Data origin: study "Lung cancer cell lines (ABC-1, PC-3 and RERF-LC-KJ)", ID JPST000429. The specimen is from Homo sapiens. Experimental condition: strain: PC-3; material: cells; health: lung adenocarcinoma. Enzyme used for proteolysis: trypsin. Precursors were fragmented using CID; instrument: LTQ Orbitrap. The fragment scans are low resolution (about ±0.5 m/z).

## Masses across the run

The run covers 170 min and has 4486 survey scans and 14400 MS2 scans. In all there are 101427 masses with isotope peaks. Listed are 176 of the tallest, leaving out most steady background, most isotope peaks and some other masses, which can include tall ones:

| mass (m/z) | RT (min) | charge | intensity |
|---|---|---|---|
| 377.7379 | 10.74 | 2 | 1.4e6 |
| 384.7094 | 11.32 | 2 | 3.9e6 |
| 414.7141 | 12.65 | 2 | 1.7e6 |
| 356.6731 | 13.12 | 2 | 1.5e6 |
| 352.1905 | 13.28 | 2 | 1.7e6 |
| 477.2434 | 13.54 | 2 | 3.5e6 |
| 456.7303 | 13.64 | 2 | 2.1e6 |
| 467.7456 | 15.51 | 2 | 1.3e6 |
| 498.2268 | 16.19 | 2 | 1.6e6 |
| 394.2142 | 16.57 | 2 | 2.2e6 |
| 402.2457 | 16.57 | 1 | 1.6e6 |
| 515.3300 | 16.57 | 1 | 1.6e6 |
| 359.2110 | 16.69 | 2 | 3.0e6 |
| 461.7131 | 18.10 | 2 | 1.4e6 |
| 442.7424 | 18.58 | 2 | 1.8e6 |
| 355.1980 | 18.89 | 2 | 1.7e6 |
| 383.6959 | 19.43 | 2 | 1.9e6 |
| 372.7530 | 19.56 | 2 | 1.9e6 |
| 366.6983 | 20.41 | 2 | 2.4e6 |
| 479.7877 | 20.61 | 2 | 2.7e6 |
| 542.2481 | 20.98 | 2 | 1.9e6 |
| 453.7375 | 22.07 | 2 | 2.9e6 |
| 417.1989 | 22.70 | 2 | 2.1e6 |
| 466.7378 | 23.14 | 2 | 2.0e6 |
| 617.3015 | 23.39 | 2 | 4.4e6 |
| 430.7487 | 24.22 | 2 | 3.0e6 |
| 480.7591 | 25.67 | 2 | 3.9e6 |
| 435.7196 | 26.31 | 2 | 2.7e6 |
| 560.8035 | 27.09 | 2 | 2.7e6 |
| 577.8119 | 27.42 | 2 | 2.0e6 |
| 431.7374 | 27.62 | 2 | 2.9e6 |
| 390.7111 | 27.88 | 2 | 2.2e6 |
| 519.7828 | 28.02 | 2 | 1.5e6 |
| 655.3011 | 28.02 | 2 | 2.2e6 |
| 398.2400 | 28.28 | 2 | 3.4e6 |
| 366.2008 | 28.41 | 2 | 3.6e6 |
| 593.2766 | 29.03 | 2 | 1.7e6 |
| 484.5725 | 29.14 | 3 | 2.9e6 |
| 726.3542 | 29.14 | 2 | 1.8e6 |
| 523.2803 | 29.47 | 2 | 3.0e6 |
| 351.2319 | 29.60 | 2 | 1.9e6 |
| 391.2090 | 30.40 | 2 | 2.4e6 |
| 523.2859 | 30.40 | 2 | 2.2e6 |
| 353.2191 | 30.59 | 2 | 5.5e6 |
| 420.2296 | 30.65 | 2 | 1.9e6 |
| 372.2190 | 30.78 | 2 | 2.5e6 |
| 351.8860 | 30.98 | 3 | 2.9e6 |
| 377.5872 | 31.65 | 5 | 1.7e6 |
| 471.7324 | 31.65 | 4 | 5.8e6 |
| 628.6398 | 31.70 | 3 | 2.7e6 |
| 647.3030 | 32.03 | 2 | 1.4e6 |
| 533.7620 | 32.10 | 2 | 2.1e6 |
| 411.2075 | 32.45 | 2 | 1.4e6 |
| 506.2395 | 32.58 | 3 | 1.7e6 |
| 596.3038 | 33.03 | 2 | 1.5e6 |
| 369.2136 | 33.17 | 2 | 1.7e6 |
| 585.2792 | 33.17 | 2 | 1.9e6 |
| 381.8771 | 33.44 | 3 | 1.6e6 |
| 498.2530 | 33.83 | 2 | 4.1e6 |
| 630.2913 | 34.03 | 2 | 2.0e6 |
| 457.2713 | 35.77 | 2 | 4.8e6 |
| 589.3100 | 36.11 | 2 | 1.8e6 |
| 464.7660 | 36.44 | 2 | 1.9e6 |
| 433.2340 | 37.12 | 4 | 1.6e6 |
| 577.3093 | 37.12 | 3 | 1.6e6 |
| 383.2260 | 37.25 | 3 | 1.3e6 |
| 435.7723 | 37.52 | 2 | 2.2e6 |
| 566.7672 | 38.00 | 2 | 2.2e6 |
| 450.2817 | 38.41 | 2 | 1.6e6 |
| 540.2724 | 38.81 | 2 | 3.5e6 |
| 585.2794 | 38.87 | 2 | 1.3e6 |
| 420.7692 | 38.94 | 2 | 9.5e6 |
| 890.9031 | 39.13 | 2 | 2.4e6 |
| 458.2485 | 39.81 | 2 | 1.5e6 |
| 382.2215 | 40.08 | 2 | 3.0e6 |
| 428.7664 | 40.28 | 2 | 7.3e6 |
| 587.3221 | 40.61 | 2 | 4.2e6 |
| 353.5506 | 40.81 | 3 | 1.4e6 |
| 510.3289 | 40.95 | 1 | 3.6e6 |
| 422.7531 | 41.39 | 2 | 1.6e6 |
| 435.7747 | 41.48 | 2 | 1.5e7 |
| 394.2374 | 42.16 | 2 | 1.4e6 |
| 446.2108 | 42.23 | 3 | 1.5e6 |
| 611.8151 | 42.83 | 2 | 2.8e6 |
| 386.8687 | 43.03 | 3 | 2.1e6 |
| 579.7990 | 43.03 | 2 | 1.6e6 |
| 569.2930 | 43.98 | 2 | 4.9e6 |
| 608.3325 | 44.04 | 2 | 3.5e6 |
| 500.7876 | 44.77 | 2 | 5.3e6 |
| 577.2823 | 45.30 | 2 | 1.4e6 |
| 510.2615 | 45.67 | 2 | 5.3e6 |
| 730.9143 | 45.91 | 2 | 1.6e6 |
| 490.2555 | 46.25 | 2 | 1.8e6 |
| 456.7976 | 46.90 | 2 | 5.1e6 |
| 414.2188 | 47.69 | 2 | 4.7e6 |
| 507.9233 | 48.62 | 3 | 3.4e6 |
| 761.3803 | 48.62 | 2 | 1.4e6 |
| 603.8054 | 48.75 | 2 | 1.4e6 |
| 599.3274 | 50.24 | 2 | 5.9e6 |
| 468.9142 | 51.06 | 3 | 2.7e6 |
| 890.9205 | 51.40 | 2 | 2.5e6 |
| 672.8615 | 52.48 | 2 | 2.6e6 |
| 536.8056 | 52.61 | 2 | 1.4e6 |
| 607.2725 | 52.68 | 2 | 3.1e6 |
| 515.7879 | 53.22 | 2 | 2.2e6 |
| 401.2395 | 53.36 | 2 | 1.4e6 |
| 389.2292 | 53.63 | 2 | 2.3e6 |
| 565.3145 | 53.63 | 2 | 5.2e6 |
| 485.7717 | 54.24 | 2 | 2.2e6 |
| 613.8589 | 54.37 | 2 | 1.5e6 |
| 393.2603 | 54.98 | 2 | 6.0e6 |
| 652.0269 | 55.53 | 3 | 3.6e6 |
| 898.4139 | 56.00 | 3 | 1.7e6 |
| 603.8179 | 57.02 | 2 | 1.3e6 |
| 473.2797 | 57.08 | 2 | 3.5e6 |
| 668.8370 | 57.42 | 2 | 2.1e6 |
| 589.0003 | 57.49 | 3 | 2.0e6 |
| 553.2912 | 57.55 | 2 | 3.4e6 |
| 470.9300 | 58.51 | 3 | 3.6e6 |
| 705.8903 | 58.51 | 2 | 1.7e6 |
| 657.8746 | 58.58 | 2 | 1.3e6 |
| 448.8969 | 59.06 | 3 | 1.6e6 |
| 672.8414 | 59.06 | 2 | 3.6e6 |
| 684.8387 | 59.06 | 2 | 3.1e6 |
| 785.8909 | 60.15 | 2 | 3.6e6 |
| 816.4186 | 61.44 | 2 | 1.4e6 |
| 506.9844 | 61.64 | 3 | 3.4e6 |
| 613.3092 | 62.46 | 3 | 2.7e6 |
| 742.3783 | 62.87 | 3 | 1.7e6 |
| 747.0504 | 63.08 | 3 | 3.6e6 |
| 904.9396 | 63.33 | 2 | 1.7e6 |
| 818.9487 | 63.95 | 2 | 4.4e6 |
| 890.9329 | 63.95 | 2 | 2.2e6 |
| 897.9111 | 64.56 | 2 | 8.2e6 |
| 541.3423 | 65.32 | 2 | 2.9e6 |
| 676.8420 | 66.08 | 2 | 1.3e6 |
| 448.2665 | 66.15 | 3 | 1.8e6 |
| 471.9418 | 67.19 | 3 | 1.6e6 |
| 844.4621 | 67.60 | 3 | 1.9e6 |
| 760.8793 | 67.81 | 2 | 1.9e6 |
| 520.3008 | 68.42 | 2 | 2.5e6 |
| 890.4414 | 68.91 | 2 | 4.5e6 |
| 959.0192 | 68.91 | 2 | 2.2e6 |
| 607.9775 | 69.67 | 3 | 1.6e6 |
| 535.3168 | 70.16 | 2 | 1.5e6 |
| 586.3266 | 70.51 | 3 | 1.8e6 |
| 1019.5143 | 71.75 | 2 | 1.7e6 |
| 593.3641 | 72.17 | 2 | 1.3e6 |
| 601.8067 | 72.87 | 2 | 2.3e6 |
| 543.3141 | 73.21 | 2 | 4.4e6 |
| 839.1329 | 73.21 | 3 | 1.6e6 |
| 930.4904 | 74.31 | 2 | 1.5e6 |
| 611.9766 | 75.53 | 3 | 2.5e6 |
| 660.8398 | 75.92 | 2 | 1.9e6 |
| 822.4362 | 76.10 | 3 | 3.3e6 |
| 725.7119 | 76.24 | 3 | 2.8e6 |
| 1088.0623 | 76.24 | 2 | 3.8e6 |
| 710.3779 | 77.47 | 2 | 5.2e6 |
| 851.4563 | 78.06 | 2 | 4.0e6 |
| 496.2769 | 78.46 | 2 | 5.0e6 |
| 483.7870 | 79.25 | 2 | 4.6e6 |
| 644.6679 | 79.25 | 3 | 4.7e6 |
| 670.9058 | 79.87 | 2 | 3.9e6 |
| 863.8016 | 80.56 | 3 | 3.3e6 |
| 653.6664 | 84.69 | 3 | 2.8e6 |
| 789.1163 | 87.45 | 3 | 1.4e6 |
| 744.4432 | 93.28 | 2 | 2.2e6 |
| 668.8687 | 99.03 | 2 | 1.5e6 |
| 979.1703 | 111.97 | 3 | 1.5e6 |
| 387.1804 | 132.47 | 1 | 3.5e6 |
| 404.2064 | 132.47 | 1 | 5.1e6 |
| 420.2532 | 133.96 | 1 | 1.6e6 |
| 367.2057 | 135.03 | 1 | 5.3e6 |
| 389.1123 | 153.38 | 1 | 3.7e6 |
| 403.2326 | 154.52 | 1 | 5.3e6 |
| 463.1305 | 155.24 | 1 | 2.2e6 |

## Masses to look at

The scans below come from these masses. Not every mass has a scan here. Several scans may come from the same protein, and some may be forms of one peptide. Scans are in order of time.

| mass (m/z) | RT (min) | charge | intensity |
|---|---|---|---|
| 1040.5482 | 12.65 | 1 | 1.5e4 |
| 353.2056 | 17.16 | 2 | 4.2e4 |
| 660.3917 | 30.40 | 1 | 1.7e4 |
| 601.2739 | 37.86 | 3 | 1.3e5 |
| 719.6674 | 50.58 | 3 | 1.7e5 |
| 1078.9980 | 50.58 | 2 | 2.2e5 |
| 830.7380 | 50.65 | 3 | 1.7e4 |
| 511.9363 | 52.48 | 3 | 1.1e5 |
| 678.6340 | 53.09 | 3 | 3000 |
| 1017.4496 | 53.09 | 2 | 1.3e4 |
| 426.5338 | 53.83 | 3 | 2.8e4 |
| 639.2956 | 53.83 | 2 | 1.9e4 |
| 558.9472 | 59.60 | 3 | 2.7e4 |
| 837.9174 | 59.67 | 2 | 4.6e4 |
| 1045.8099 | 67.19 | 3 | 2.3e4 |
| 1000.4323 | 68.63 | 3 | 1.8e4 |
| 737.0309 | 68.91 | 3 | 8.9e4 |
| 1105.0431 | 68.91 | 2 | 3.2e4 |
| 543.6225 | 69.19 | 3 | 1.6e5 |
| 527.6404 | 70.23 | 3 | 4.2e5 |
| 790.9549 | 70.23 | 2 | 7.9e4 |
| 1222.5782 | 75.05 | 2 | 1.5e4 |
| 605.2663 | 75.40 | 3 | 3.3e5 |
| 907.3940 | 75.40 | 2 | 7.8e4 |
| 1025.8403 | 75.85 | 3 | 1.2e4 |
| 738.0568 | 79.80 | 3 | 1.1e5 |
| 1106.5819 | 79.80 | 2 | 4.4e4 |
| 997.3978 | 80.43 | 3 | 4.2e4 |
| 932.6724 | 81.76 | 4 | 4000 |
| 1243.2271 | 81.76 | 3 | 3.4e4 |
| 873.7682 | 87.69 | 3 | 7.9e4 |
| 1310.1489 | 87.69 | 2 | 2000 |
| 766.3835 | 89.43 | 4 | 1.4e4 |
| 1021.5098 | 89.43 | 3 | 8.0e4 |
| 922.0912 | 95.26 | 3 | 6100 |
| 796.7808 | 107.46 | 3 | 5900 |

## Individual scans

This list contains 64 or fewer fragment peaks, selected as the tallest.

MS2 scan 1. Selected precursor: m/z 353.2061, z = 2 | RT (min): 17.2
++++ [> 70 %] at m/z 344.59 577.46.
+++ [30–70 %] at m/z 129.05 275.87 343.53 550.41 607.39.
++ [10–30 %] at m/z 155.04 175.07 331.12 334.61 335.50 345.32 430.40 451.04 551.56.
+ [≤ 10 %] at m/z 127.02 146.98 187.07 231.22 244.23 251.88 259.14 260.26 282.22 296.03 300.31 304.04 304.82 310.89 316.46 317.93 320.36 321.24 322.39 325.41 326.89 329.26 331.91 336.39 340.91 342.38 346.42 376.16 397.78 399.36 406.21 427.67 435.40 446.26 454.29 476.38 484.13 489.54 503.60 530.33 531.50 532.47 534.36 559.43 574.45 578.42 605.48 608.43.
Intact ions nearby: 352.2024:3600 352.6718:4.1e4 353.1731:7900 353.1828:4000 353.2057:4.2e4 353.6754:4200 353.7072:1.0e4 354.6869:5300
Fragment matches: [(127.02, "a2"), (129.05, "y1-18"), (146.98, "y1"), (155.04, "b2"), (344.59, "parent-18^2+"), (446.26, "b5"), (454.29, "y4"), (559.43, "b6")]
Peptide: GPPGHIK
Certainty: 85%
Close rivals: something unlisted [15%]

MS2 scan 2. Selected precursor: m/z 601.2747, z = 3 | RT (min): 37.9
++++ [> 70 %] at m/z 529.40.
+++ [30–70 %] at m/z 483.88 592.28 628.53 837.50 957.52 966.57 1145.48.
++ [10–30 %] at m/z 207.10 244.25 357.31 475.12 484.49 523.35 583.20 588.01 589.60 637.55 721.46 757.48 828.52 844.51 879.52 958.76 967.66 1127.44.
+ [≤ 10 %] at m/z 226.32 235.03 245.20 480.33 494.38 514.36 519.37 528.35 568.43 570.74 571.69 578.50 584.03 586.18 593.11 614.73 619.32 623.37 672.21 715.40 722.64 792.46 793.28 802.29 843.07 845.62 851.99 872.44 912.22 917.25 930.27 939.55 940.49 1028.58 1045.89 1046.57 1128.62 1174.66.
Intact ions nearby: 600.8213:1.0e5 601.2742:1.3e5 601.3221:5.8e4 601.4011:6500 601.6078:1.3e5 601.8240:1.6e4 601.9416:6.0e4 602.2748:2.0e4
Fragment matches: [(357.31, "y5^2+"), (529.40, "b4"), (588.01, "y9^2+"), (623.37, "b10-18^2+"), (628.53, "b5 or y10-18^2+"), (637.55, "y10^2+"), (715.40, "b6"), (802.29, "b7"), (828.52, "b13^2+"), (1174.66, "y9")]
Peptide: TWLQVSSLC[+71.0371]C[+71.0371]M[+15.9949]AC[+71.0371]K
Certainty: 80%
Close rivals: something unlisted [20%]

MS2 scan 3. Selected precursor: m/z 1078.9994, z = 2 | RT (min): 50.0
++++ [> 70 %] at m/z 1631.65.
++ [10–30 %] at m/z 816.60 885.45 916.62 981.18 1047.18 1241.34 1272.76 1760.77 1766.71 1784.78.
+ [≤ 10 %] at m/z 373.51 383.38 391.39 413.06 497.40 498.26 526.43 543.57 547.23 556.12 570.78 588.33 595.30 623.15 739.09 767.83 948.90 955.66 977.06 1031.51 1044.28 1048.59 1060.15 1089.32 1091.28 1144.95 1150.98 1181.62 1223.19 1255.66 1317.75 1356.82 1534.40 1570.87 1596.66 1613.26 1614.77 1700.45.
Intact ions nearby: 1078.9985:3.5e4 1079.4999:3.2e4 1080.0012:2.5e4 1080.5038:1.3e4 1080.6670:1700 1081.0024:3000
Fragment matches: [(373.51, "y3"), (543.57, "y5"), (595.30, "a6"), (816.60, "y14^2+"), (885.45, "b8"), (916.62, "y8"), (981.18, "y17^2+"), (1031.51, "y9"), (1241.34, "b11"), (1255.66, "y11-17"), (1272.76, "y11"), (1356.82, "b12"), (1596.66, "b14-18"), (1631.65, "y14"), (1760.77, "y15"), (1766.71, "b16-18"), (1784.78, "b16")]
Peptide: PVTVEPM[+15.9949]DQLDDEEGLPEK
Certainty: 90%
Close rivals: none close

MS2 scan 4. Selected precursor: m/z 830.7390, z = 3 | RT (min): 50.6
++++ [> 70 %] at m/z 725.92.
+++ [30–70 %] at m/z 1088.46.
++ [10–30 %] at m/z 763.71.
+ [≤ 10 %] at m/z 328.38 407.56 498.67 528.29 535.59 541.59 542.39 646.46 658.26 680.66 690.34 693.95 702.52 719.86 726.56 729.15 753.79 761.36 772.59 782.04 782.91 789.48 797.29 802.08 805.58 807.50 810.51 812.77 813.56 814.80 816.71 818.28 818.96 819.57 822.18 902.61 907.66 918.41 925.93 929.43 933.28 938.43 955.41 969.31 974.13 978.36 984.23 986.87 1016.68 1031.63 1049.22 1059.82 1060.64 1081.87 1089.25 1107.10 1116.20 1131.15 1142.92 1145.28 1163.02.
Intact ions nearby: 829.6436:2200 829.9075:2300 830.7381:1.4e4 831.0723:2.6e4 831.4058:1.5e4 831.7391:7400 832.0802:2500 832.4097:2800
Fragment matches: [(646.46, "y12^2+"), (725.92, "y20^3+"), (763.71, "y21^3+"), (810.51, "y7"), (907.66, "y8"), (1088.46, "y20^2+")]
Peptide: TTLPQDC[+71.0371]SNPAPLSSPLNGVHDR
Certainty: 90%
Close rivals: none close

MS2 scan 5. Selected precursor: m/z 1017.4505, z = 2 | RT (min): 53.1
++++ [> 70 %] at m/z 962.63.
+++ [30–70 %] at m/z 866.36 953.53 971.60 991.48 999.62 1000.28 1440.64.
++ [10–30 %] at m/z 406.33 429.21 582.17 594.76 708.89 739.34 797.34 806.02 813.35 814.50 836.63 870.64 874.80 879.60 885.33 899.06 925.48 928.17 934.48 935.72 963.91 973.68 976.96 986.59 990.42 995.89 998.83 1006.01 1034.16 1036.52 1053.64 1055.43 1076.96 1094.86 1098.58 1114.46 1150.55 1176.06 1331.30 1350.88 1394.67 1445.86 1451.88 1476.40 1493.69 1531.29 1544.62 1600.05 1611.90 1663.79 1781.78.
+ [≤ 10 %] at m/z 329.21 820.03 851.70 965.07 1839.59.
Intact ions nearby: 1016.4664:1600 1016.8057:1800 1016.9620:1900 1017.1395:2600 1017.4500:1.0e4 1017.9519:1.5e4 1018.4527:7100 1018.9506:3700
Fragment matches: [(406.33, "b3-18"), (806.02, "y15^2+"), (813.35, "b6"), (866.36, "b7-18"), (879.60, "y16^2+"), (962.63, "y9"), (971.60, "b8"), (1150.55, "y11"), (1350.88, "y13"), (1440.64, "b13")]
Peptide: EM[+15.9949]FPYEASTPTGISASC[+71.0371]R
Certainty: 90%
Close rivals: none close

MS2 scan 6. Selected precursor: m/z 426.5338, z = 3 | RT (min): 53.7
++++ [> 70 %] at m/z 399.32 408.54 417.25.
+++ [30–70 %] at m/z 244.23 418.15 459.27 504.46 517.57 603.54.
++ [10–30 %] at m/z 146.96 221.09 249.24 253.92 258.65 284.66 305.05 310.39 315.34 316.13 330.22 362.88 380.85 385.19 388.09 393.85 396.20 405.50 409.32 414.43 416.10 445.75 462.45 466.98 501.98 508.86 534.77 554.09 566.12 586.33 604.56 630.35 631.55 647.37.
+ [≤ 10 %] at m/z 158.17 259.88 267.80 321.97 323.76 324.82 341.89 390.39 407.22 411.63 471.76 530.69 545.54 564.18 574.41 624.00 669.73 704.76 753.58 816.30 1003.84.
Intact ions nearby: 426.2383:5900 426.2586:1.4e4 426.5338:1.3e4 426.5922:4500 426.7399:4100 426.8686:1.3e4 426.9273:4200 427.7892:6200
Fragment matches: [(146.96, "y1"), (158.17, "y3^2+"), (244.23, "y2 or b2"), (315.34, "y3"), (362.88, "y6^2+"), (390.39, "b3-17"), (407.22, "b3"), (408.54, "b6^2+"), (462.45, "y4"), (508.86, "b8-18^2+ or y8-18^2+"), (517.57, "y8^2+ or b8^2+"), (816.30, "b6")]
Peptide: KDYFDM[+15.9949]FAPK
Certainty: 99%
Close rivals: none close

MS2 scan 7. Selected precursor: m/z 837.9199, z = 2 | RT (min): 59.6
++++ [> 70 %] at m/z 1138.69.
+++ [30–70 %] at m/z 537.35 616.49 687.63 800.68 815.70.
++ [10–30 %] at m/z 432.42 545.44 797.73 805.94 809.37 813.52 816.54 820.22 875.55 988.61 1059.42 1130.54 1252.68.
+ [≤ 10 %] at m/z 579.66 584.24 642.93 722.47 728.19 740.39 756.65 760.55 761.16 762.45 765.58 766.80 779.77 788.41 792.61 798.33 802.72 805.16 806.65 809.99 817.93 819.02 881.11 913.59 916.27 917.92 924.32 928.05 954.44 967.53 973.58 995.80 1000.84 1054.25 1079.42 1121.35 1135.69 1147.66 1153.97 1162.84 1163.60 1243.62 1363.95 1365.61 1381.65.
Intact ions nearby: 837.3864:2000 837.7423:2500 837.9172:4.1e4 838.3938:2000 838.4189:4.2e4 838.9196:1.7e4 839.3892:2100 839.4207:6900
Fragment matches: [(432.42, "y3"), (537.35, "b4"), (545.44, "y4"), (616.49, "y5"), (687.63, "y6"), (762.45, "b6"), (800.68, "y7"), (875.55, "b7"), (913.59, "y8"), (988.61, "b8"), (1059.42, "b9"), (1130.54, "b10"), (1138.69, "y10"), (1243.62, "b11"), (1252.68, "y11"), (1363.95, "y12-17")]
Peptide: M[+15.9949]M[+15.9949]QNPQILAALQER
Certainty: 99%
Close rivals: none close

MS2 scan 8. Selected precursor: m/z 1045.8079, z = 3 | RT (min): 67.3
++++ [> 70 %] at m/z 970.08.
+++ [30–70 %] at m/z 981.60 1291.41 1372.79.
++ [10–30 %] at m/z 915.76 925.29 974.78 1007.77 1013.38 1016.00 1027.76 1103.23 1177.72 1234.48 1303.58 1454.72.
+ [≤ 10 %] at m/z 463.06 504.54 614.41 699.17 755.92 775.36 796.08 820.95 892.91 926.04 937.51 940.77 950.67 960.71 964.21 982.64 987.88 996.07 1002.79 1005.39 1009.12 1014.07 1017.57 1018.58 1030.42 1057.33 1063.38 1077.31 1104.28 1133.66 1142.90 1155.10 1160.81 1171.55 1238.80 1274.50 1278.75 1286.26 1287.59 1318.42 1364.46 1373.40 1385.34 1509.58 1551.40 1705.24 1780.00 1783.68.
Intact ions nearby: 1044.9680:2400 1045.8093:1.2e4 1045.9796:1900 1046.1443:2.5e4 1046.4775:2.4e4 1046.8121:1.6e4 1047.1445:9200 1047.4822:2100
Fragment matches: [(614.41, "y5-17"), (925.29, "y16^2+"), (970.08, "y24^3+"), (974.78, "y17^2+"), (1007.77, "y25^3+"), (1103.23, "b18^2+ or y19^2+"), (1171.55, "b9-17"), (1234.48, "y21^2+"), (1287.59, "b10"), (1291.41, "y22^2+"), (1303.58, "y11"), (1372.79, "y23^2+")]
Peptide: DIYYNNM[+15.9949]EEVC[+71.0371]GGEKPYLSPDILEEK
Certainty: 90%
Close rivals: none close

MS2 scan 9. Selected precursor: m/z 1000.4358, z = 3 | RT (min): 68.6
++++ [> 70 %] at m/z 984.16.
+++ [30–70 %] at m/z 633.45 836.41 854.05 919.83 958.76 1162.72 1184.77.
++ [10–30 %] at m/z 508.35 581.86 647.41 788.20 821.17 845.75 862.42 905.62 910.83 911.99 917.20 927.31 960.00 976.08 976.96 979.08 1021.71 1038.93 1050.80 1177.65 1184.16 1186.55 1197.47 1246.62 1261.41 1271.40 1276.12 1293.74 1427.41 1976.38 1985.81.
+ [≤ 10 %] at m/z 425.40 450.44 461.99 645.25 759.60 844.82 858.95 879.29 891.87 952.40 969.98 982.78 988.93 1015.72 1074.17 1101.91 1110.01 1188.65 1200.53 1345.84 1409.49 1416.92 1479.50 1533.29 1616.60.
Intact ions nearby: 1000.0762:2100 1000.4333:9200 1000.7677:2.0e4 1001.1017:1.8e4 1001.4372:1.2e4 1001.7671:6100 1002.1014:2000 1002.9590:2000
Fragment matches: [(508.35, "y10^2+"), (581.86, "y11^2+"), (633.45, "y6"), (647.41, "y12^2+"), (854.05, "b15^2+"), (919.83, "b16^2+"), (958.76, "y9"), (984.16, "b17-18^2+"), (1015.72, "y10"), (1021.71, "b18^2+"), (1162.72, "y11"), (1184.16, "b21^2+"), (1271.40, "b22^2+"), (1293.74, "y12"), (1427.41, "b26^2+"), (1479.50, "b13")]
Peptide: SLDQTDMHGDSEYNIMFGPDIC[+71.0371]GPGTK
Certainty: 90%
Close rivals: none close

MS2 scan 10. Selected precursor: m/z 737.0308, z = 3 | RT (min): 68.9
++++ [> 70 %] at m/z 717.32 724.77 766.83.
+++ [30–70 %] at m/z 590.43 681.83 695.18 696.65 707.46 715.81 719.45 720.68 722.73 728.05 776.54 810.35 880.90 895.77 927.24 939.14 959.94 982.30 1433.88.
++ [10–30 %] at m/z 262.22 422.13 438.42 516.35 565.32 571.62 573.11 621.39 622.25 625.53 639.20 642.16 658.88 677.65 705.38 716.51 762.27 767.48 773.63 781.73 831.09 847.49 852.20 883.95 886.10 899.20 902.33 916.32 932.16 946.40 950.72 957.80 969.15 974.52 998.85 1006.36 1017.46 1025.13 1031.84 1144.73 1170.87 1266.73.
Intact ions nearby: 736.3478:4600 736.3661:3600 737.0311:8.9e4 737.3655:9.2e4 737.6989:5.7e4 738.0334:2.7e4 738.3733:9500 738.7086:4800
Fragment matches: [(262.22, "y2"), (516.35, "y10^2+ or b6-17"), (590.43, "y5"), (625.53, "b13^2+"), (677.65, "y6"), (681.83, "b14^2+"), (717.32, "b15^2+"), (766.83, "b16^2+"), (776.54, "y7"), (810.35, "b17^2+"), (847.49, "y8"), (895.77, "y18^2+"), (939.14, "b19^2+"), (974.52, "b20^2+"), (1006.36, "y20^2+"), (1031.84, "y10"), (1433.88, "b15")]
Peptide: VVYGGGAAEISC[+71.0371]ALAVSQEADK
Certainty: 90%
Close rivals: none close

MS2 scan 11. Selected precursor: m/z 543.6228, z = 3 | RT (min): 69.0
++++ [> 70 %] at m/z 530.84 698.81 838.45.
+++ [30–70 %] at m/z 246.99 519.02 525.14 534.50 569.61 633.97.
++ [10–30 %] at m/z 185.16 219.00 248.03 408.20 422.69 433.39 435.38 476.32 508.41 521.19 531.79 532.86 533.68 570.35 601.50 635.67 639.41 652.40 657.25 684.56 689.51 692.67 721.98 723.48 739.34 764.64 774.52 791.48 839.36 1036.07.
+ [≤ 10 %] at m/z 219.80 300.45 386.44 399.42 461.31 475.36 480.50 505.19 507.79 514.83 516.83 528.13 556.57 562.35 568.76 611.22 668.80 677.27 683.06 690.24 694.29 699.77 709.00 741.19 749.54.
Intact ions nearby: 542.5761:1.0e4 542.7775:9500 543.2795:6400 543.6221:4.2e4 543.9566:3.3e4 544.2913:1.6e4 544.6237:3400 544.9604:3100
Fragment matches: none made
Peptide: none found

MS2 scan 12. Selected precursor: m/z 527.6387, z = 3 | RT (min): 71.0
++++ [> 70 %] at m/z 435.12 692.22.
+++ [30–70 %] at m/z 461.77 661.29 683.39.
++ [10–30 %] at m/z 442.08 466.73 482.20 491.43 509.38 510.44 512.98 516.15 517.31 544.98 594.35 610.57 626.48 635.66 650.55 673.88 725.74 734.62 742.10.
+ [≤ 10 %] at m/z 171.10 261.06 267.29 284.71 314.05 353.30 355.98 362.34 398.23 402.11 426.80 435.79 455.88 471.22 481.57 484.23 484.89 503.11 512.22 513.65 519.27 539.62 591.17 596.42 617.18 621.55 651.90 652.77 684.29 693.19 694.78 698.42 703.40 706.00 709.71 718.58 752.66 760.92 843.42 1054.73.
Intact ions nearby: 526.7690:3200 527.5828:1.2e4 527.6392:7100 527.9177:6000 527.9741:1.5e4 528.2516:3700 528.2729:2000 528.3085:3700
Fragment matches: [(171.10, "b2"), (484.89, "y9^2+"), (512.22, "b6"), (512.98, "b11^2+"), (626.48, "y6-18"), (661.29, "b14^2+"), (706.00, "y14^2+")]
Peptide: GLNGGITPLNSISPLK
Certainty: 90%
Close rivals: none close

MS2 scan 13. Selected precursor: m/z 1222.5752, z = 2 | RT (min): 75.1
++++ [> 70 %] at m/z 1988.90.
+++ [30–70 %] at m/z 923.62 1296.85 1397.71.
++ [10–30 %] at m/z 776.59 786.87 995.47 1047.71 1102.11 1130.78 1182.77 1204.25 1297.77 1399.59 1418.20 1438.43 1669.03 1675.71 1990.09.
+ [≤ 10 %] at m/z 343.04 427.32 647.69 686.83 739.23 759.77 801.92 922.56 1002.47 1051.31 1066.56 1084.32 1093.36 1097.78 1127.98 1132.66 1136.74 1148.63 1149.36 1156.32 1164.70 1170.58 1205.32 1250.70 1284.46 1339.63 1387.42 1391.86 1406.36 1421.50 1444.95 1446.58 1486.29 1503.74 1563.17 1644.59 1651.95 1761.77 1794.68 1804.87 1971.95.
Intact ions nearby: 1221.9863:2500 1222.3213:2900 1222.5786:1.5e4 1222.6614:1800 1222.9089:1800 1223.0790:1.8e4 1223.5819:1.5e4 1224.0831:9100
Fragment matches: [(647.69, "y5"), (776.59, "y6"), (923.62, "y7"), (1047.71, "b9"), (1093.36, "y18-18^2+"), (1102.11, "y18^2+"), (1130.78, "b10-18"), (1148.63, "b10"), (1182.77, "y9-17"), (1296.85, "y10"), (1297.77, "y10 isotope"), (1397.71, "y11"), (1503.74, "b13-18"), (1651.95, "b14-17"), (1669.03, "b14"), (1675.71, "y13"), (1804.87, "y14"), (1971.95, "y16-17"), (1988.90, "y16"), (1990.09, "y16 isotope")]
Peptide: IQTLPSEYDTPLYFEEDEVR
Certainty: 99%
Close rivals: none close

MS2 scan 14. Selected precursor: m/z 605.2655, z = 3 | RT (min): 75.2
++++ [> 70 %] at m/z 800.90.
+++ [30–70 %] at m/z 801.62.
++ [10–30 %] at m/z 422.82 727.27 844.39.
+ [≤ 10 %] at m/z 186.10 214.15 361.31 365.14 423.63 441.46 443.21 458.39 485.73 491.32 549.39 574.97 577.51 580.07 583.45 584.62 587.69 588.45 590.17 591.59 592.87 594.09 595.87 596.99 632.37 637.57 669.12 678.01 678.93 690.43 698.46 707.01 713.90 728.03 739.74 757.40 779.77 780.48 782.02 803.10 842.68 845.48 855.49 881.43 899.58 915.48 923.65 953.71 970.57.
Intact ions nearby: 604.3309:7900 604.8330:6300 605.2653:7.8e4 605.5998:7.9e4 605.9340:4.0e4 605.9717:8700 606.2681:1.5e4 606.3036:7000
Fragment matches: [(214.15, "b2"), (361.31, "b3"), (422.82, "y6^2+"), (458.39, "y7^2+"), (485.73, "b8^2+"), (678.01, "y10^2+"), (727.27, "y11^2+"), (800.90, "y12^2+"), (844.39, "y6"), (845.48, "y6 isotope"), (915.48, "y7"), (970.57, "b8")]
Peptide: NVFVEFYAPWC[+71.0371]GHC[+71.0371]
Certainty: 85%
Close rivals: something unlisted [15%]

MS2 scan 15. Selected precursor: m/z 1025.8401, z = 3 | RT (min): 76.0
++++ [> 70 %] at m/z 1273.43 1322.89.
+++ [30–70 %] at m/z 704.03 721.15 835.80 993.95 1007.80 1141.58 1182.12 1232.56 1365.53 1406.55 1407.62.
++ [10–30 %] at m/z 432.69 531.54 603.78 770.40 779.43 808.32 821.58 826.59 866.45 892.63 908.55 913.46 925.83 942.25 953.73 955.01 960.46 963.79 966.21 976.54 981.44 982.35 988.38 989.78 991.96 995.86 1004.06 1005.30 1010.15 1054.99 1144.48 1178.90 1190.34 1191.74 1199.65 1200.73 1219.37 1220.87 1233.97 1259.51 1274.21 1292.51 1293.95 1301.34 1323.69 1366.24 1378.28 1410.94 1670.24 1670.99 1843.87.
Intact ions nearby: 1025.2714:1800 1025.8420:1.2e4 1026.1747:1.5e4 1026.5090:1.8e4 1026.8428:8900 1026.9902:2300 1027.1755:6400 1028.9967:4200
Fragment matches: [(531.54, "y4"), (704.03, "y11^2+"), (826.59, "b15-18^2+ or b7-18"), (835.80, "b15^2+"), (988.38, "y25^3+"), (1007.80, "y8"), (1199.65, "b21^2+"), (1232.56, "y10"), (1273.43, "b22^2+"), (1322.89, "b23^2+"), (1406.55, "y11"), (1407.62, "y11 isotope"), (1843.87, "b16")]
Peptide: LSHLDYDITLQEAGLC[+71.0371]PQETVFVQER
Certainty: 60%
Close rivals: something unlisted [40%]

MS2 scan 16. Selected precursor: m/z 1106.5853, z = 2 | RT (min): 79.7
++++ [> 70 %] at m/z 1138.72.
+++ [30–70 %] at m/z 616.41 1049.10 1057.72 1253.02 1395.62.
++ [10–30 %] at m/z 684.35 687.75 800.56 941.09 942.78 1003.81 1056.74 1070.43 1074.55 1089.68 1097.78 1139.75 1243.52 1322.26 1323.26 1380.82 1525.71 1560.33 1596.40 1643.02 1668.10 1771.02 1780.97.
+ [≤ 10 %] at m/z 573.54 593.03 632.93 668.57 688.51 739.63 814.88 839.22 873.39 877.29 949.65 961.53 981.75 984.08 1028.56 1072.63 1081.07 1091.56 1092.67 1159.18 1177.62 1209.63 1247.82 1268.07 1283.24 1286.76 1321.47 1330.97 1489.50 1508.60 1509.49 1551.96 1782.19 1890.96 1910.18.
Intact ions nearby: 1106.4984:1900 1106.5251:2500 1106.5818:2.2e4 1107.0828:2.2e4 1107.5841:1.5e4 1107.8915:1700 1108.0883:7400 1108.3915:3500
Against scan 7, the neutral mass is about 537.33 Da heavier. The peaks in common include scan 7's y5, y7, y10 and y11. Moved by the same mass: scan 7's b4 to 1074.55 (b9 here), b8 to 1525.71 (b13 here), b10 to 1668.10 (b15 here), b11 to 1780.97 (b16 here).
Fragment matches: [(616.41, "y5"), (684.35, "b6-17"), (800.56, "y7"), (1056.74, "b9-18"), (1074.55, "b9"), (1097.78, "parent-18^2+"), (1138.72, "y10"), (1139.75, "y10 isotope"), (1253.02, "y11"), (1380.82, "y12"), (1395.62, "b12-17"), (1525.71, "b13"), (1643.02, "y14"), (1668.10, "b15"), (1771.02, "y15"), (1780.97, "b16"), (1890.96, "b17-18")]
Peptide: QLTVQMMQNPQILAALQER
Certainty: 99%
Close rivals: none close

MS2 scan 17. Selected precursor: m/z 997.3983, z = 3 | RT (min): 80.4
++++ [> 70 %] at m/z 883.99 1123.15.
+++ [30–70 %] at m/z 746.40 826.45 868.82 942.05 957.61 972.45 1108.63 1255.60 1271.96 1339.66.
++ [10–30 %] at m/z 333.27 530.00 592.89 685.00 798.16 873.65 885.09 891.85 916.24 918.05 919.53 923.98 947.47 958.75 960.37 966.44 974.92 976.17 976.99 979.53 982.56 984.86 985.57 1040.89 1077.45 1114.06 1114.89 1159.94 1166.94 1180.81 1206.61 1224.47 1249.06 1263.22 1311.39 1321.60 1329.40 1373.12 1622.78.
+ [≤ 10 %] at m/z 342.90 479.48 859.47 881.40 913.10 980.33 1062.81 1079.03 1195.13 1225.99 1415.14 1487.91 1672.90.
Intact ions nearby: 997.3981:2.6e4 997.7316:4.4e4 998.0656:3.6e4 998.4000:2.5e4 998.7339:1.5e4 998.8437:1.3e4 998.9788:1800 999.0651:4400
Fragment matches: [(746.40, "b7"), (859.47, "b16-18^2+"), (868.82, "b16^2+"), (972.45, "b9-18"), (1077.45, "b10"), (1206.61, "b11-18 or b22-18^2+"), (1224.47, "b11"), (1255.60, "y10"), (1321.60, "b12-18"), (1339.66, "b12"), (1622.78, "b15")]
Peptide: SEPDDSDPFSFDGPEIMGC[+71.0371]TGC[+71.0371]QIDW
Certainty: 60%
Close rivals: something unlisted [40%]

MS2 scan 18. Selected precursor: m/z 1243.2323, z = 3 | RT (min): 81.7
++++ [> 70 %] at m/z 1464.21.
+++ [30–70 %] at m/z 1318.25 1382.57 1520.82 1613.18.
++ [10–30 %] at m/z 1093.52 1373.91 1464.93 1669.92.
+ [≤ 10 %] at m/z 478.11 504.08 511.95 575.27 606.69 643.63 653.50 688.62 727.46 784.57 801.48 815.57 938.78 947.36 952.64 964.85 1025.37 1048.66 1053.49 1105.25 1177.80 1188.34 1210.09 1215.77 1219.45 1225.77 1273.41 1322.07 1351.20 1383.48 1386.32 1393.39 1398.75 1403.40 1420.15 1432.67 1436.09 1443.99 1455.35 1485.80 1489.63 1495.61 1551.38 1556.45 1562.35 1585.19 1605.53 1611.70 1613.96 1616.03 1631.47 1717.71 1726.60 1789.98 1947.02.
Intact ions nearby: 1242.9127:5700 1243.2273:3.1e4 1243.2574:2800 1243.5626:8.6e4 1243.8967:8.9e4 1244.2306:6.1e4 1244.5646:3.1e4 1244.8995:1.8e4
Fragment matches: [(784.57, "b7-17"), (801.48, "b7"), (938.78, "y15^2+"), (1093.52, "b9"), (1318.25, "y21^2+"), (1373.91, "y22-18^2+ or y22-17^2+"), (1382.57, "y22^2+"), (1432.67, "y12"), (1464.21, "y23^2+"), (1520.82, "y24^2+"), (1556.45, "y25^2+"), (1562.35, "b25^2+"), (1613.18, "y26^2+"), (1669.92, "y27^2+")]
Peptide: FEIINAIYEPTEEEC[+71.0371]EWKPDEEDEISEELK
Certainty: 90%
Close rivals: none close

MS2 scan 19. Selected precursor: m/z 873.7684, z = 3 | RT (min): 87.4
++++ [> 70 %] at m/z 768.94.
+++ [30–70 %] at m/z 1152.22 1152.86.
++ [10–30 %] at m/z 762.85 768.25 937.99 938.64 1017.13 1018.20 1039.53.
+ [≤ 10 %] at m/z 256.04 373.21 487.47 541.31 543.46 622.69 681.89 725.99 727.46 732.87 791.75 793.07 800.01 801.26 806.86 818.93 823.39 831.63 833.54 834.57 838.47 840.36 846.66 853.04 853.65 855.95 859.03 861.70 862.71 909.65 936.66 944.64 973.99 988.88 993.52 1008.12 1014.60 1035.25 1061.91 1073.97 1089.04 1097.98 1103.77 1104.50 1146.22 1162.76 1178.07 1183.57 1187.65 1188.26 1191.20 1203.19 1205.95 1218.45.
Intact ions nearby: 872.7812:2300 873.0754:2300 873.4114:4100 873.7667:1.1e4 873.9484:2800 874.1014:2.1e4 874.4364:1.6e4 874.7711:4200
Fragment matches: [(725.99, "b15^2+"), (727.46, "b6-18"), (768.94, "b16^2+"), (833.54, "b18^2+"), (840.36, "y9"), (909.65, "y22^2+"), (937.99, "y23^2+"), (1104.50, "b11"), (1146.22, "y26^2+"), (1187.65, "b12-18")]
Peptide: ISQLFRGSGTGTTGSSGAGGPGTPGGAQR
Certainty: 99%
Close rivals: none close

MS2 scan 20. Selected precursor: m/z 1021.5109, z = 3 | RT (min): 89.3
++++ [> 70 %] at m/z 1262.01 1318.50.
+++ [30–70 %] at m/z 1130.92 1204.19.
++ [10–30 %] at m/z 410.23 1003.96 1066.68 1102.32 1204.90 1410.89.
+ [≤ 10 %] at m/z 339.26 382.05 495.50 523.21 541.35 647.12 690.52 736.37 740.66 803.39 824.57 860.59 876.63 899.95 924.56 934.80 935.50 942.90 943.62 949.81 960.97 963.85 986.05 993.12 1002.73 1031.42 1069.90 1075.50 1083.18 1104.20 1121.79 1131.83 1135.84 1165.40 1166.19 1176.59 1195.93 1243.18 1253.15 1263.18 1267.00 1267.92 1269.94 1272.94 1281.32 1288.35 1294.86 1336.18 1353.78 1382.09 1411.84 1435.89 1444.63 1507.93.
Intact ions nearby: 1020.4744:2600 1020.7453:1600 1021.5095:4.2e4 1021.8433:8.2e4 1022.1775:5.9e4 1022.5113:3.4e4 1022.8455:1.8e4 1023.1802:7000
Fragment matches: [(339.26, "b4-18"), (410.23, "b5-18"), (541.35, "b6"), (860.59, "b9"), (876.63, "y8"), (949.81, "y18^2+"), (1002.73, "b11"), (1031.42, "y19^2+"), (1066.68, "y20^2+"), (1102.32, "y21^2+"), (1130.92, "y22^2+"), (1204.19, "y23^2+"), (1262.01, "y24^2+"), (1318.50, "y25^2+"), (1353.78, "y26^2+"), (1410.89, "y28^2+ or y14-18")]
Peptide: ELGGAIDFGAAYVLEQASSHIGNSTQATVR
Certainty: 99%
Close rivals: none close

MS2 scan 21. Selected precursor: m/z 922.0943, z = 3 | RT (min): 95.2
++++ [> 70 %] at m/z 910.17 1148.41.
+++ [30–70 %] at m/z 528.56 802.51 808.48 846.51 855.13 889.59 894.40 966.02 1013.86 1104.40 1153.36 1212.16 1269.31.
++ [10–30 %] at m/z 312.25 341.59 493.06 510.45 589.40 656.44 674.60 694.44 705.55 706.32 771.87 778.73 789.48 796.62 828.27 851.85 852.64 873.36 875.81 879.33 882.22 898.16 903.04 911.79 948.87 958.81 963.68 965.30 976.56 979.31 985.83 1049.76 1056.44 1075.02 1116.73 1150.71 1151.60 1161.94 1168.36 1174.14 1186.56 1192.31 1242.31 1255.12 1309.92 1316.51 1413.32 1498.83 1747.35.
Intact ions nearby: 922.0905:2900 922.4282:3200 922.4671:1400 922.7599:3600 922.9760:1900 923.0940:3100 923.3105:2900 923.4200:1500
Fragment matches: [(312.25, "b5^2+"), (510.45, "b4"), (694.44, "y13^2+"), (778.73, "y15^2+"), (808.48, "y8"), (855.13, "b15-18^2+"), (979.31, "b17^2+"), (1013.86, "y19^2+ or b18-18^2+"), (1309.92, "b24^2+")]
Peptide: RSHELDIDENPASDFDDSGSLLGFK
Certainty: 90%
Close rivals: none close

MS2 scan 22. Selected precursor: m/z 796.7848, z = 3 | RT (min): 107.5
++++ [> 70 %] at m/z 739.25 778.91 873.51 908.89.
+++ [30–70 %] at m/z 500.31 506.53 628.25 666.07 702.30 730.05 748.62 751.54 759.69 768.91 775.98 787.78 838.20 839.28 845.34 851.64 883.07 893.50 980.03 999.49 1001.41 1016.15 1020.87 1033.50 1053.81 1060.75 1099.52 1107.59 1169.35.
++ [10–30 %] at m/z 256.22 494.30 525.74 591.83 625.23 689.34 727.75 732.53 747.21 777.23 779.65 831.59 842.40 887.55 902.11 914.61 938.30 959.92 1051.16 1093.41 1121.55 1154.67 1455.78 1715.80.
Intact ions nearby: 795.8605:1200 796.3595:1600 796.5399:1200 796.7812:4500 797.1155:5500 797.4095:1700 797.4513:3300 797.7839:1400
Fragment matches: none made
Peptide: none found

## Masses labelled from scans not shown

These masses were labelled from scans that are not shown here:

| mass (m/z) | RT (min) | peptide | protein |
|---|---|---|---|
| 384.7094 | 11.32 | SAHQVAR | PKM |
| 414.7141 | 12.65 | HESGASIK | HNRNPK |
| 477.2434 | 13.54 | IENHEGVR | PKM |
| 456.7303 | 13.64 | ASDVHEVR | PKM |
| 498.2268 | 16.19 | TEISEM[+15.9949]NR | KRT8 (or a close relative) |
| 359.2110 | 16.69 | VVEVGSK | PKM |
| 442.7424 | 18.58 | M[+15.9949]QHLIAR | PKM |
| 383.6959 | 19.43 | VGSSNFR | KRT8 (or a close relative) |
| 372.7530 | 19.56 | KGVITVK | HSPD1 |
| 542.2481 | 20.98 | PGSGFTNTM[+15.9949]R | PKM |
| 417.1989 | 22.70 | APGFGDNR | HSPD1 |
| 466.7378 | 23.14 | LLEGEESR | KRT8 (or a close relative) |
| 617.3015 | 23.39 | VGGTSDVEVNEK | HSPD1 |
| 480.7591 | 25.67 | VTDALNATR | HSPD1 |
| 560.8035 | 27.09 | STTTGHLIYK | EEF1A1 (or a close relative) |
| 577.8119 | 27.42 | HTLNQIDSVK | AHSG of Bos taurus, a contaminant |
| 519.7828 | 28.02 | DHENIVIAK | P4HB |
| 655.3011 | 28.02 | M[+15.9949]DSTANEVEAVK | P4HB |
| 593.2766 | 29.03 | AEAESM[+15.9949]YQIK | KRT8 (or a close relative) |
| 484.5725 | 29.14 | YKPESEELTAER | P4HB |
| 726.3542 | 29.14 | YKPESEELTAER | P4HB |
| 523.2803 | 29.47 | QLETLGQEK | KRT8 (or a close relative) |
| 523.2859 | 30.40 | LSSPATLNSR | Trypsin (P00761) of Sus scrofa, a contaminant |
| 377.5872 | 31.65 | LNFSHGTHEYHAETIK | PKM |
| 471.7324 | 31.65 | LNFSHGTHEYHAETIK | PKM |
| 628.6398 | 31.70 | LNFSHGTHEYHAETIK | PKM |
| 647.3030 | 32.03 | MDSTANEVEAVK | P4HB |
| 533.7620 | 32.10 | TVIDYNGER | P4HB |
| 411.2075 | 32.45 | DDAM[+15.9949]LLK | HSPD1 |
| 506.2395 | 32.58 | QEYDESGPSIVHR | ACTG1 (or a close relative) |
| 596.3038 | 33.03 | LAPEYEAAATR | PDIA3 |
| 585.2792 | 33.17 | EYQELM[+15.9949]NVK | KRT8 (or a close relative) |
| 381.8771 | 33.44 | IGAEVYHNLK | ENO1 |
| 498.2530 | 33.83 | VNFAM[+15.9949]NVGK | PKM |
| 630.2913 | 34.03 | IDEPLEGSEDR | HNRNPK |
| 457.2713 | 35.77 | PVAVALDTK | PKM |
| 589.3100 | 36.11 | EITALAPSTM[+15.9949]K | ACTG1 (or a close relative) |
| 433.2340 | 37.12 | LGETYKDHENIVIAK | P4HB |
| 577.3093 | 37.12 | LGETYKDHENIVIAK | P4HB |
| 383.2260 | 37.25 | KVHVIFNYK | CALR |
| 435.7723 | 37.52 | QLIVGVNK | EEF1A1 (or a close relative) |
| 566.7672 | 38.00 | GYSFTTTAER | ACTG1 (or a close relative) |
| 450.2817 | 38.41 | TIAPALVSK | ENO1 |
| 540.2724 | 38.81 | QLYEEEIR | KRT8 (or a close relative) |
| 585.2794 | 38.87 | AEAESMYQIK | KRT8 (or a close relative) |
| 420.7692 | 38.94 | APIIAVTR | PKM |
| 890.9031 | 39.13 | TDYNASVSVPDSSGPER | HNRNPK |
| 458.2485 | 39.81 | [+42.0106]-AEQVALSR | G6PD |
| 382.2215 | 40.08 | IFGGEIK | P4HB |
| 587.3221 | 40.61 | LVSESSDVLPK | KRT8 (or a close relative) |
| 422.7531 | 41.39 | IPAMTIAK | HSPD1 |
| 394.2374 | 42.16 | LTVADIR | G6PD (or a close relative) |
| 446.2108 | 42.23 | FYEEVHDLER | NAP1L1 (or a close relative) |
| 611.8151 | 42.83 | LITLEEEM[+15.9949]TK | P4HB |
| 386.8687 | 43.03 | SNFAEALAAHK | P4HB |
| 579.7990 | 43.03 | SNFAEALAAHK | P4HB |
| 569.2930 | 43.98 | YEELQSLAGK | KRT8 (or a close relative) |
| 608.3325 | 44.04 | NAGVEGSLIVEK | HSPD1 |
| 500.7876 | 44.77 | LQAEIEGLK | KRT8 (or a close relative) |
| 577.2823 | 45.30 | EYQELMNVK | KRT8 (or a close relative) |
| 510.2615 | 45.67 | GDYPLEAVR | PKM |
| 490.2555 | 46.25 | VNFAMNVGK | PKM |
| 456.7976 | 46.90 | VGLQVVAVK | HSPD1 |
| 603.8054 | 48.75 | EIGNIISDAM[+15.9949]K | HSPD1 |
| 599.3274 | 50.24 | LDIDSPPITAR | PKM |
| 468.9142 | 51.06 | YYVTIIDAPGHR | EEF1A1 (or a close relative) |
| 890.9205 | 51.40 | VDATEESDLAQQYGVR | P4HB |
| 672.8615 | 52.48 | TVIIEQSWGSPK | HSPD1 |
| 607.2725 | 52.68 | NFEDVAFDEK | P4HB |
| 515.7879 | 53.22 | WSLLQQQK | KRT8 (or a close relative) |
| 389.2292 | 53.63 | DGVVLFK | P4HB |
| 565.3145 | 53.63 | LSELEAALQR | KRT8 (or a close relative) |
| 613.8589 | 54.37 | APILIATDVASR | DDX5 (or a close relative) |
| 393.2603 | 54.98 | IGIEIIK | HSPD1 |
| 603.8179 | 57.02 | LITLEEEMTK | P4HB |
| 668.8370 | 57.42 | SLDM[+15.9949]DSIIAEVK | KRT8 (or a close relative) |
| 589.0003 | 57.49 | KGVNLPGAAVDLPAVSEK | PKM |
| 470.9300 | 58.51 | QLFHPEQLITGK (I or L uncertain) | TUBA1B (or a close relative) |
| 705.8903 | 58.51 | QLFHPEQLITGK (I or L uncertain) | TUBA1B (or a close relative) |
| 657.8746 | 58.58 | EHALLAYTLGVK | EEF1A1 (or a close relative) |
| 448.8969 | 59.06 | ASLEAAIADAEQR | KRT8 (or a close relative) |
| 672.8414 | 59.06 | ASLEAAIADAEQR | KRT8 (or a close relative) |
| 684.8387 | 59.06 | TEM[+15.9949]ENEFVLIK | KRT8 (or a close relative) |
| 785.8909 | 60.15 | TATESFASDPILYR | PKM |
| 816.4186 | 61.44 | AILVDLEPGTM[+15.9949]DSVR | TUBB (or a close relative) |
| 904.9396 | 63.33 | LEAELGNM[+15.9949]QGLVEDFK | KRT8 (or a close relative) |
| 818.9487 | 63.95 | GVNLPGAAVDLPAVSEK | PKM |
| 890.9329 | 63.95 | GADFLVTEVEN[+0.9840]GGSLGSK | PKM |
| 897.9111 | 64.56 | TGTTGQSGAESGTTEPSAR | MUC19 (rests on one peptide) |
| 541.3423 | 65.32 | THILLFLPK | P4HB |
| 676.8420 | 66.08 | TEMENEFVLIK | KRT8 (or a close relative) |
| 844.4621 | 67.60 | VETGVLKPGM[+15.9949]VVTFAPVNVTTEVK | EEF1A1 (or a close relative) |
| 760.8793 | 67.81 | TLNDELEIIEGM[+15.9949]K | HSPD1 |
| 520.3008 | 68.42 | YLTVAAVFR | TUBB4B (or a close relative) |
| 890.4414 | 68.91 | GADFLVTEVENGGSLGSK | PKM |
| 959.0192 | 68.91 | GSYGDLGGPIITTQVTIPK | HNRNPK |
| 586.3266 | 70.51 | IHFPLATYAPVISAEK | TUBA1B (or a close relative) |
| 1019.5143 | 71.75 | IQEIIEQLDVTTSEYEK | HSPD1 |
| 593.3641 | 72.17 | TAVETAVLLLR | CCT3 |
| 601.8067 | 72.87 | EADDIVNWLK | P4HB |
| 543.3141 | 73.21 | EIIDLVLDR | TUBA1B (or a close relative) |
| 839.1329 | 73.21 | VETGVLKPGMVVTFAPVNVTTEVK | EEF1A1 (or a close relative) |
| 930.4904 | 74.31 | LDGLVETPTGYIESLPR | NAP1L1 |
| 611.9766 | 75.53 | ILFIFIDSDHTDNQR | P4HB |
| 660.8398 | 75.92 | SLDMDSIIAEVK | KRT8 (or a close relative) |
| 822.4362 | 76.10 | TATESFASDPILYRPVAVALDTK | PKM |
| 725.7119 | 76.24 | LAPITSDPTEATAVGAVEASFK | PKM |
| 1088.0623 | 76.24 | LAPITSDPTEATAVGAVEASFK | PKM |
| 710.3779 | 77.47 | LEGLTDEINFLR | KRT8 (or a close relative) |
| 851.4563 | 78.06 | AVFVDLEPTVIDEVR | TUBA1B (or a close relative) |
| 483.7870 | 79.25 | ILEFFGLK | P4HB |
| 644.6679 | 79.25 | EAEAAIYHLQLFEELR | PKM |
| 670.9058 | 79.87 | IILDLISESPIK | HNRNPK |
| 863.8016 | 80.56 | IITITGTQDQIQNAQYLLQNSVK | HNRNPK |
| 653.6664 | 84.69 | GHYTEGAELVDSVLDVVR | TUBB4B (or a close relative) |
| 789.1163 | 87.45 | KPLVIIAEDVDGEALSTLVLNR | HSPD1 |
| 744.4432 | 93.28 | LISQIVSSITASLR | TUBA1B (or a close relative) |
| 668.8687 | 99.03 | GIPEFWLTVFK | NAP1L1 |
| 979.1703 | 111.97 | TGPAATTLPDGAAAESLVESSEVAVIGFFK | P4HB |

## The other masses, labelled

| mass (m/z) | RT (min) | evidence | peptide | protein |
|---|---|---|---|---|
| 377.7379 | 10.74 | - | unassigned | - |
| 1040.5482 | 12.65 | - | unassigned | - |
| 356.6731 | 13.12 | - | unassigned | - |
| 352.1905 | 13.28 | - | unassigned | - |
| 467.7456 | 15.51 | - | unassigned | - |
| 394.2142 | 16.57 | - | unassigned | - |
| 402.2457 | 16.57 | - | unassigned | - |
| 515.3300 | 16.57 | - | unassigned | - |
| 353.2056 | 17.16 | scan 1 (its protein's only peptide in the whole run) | GPPGHIK | COL15A1 (rests on one peptide) |
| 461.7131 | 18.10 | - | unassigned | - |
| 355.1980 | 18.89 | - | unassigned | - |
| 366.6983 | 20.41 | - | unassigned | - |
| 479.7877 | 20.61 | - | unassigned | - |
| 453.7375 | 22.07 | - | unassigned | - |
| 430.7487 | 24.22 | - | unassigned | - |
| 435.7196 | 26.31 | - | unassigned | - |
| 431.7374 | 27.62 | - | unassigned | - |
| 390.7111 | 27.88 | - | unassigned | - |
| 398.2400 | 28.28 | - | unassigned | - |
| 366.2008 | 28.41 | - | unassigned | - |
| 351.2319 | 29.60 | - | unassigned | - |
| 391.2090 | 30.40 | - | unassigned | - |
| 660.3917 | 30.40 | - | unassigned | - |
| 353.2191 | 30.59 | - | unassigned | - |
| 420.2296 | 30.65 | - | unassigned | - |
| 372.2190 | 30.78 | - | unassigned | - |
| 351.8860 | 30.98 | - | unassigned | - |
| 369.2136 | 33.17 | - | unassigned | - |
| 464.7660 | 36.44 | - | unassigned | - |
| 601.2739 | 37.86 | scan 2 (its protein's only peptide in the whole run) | TWLQVSSLC[+71.0371]C[+71.0371]M[+15.9949]AC[+71.0371]K (uncertain) | PDK1, if the peptide is right (rests on one peptide) |
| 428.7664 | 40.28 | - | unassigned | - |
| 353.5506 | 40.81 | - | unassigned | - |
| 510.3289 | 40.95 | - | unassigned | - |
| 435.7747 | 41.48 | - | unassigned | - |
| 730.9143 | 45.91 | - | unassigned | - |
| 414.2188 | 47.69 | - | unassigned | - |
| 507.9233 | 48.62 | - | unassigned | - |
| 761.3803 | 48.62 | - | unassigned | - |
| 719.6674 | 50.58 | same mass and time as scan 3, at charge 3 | PVTVEPM[+15.9949]DQLDDEEGLPEK | NONO |
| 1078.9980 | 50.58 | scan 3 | PVTVEPM[+15.9949]DQLDDEEGLPEK | NONO |
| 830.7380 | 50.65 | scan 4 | TTLPQDC[+71.0371]SNPAPLSSPLNGVHDR | GLB1 |
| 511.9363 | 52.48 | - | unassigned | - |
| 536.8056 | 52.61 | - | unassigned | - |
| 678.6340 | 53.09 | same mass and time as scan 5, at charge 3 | EM[+15.9949]FPYEASTPTGISASC[+71.0371]R | TMPO |
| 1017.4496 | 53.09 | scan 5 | EM[+15.9949]FPYEASTPTGISASC[+71.0371]R | TMPO |
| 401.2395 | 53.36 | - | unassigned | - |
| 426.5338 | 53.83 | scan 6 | KDYFDM[+15.9949]FAPK | PXN |
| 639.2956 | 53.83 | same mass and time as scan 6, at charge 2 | KDYFDM[+15.9949]FAPK | PXN |
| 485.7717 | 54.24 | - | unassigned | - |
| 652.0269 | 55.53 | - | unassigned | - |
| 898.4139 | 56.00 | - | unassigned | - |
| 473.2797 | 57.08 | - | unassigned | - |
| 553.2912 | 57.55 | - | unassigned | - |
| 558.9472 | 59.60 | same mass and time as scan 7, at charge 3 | M[+15.9949]M[+15.9949]QNPQILAALQER | NAP1L1 |
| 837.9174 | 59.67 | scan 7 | M[+15.9949]M[+15.9949]QNPQILAALQER | NAP1L1 |
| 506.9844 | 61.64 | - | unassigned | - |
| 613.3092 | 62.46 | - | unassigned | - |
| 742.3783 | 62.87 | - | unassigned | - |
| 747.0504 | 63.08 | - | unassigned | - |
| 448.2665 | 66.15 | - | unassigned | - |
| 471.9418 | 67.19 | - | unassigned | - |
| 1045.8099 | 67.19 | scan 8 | DIYYNNM[+15.9949]EEVC[+71.0371]GGEKPYLSPDILEEK | ATL3 |
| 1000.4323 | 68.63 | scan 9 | SLDQTDMHGDSEYNIMFGPDIC[+71.0371]GPGTK | CALR |
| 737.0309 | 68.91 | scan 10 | VVYGGGAAEISC[+71.0371]ALAVSQEADK | CCT5 |
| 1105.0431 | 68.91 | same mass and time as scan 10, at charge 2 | VVYGGGAAEISC[+71.0371]ALAVSQEADK | CCT5 |
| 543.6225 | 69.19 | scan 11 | unassigned | - |
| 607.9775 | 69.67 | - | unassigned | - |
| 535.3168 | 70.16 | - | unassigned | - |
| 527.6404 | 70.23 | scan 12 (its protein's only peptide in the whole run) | GLNGGITPLNSISPLK | CPEB4 (rests on one peptide) |
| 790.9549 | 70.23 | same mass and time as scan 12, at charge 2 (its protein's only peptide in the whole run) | GLNGGITPLNSISPLK | CPEB4 (rests on one peptide) |
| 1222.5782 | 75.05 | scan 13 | IQTLPSEYDTPLYFEEDEVR | SETD3 |
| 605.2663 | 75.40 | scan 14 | NVFVEFYAPWC[+71.0371]GHC[+71.0371] | P4HB |
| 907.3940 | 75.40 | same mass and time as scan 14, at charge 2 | NVFVEFYAPWC[+71.0371]GHC[+71.0371] | P4HB |
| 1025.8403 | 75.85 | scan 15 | LSHLDYDITLQEAGLC[+71.0371]PQETVFVQER (uncertain) | UBXN7, if the peptide is right |
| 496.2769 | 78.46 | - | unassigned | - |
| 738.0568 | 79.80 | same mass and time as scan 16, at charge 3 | QLTVQMMQNPQILAALQER | NAP1L1 |
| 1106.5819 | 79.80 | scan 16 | QLTVQMMQNPQILAALQER | NAP1L1 |
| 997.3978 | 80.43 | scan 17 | SEPDDSDPFSFDGPEIMGC[+71.0371]TGC[+71.0371]QIDW (uncertain) | NAP1L1, if the peptide is right |
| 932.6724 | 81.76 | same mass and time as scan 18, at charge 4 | FEIINAIYEPTEEEC[+71.0371]EWKPDEEDEISEELK | NAP1L1 |
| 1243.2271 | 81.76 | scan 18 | FEIINAIYEPTEEEC[+71.0371]EWKPDEEDEISEELK | NAP1L1 |
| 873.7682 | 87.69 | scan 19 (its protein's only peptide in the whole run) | ISQLFRGSGTGTTGSSGAGGPGTPGGAQR | RASIP1 (rests on one peptide) |
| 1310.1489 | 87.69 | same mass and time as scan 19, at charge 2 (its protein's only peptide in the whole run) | ISQLFRGSGTGTTGSSGAGGPGTPGGAQR | RASIP1 (rests on one peptide) |
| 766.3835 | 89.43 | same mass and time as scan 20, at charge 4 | ELGGAIDFGAAYVLEQASSHIGNSTQATVR | ATL3 |
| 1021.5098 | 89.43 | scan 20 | ELGGAIDFGAAYVLEQASSHIGNSTQATVR | ATL3 |
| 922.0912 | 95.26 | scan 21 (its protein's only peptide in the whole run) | RSHELDIDENPASDFDDSGSLLGFK | TGS1 (rests on one peptide) |
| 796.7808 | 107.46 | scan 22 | unassigned | - |
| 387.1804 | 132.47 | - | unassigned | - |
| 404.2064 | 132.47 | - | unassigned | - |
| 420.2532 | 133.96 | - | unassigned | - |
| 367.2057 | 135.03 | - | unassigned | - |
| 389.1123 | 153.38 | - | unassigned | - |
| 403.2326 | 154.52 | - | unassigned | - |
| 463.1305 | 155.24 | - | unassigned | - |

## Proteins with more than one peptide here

- Scans 7, 16 and 18: 3 peptides of Nucleosome assembly protein 1-like 1 (NAP1L1, P55209). These scans cover residues 37-55 and 118-147 of its 391 residues. Scan 17 may belong here too.
- Scans 8 and 20: 2 peptides of Atlastin-3 (ATL3, Q6DD88). These scans cover residues 361-386 and 498-527 of its 541 residues.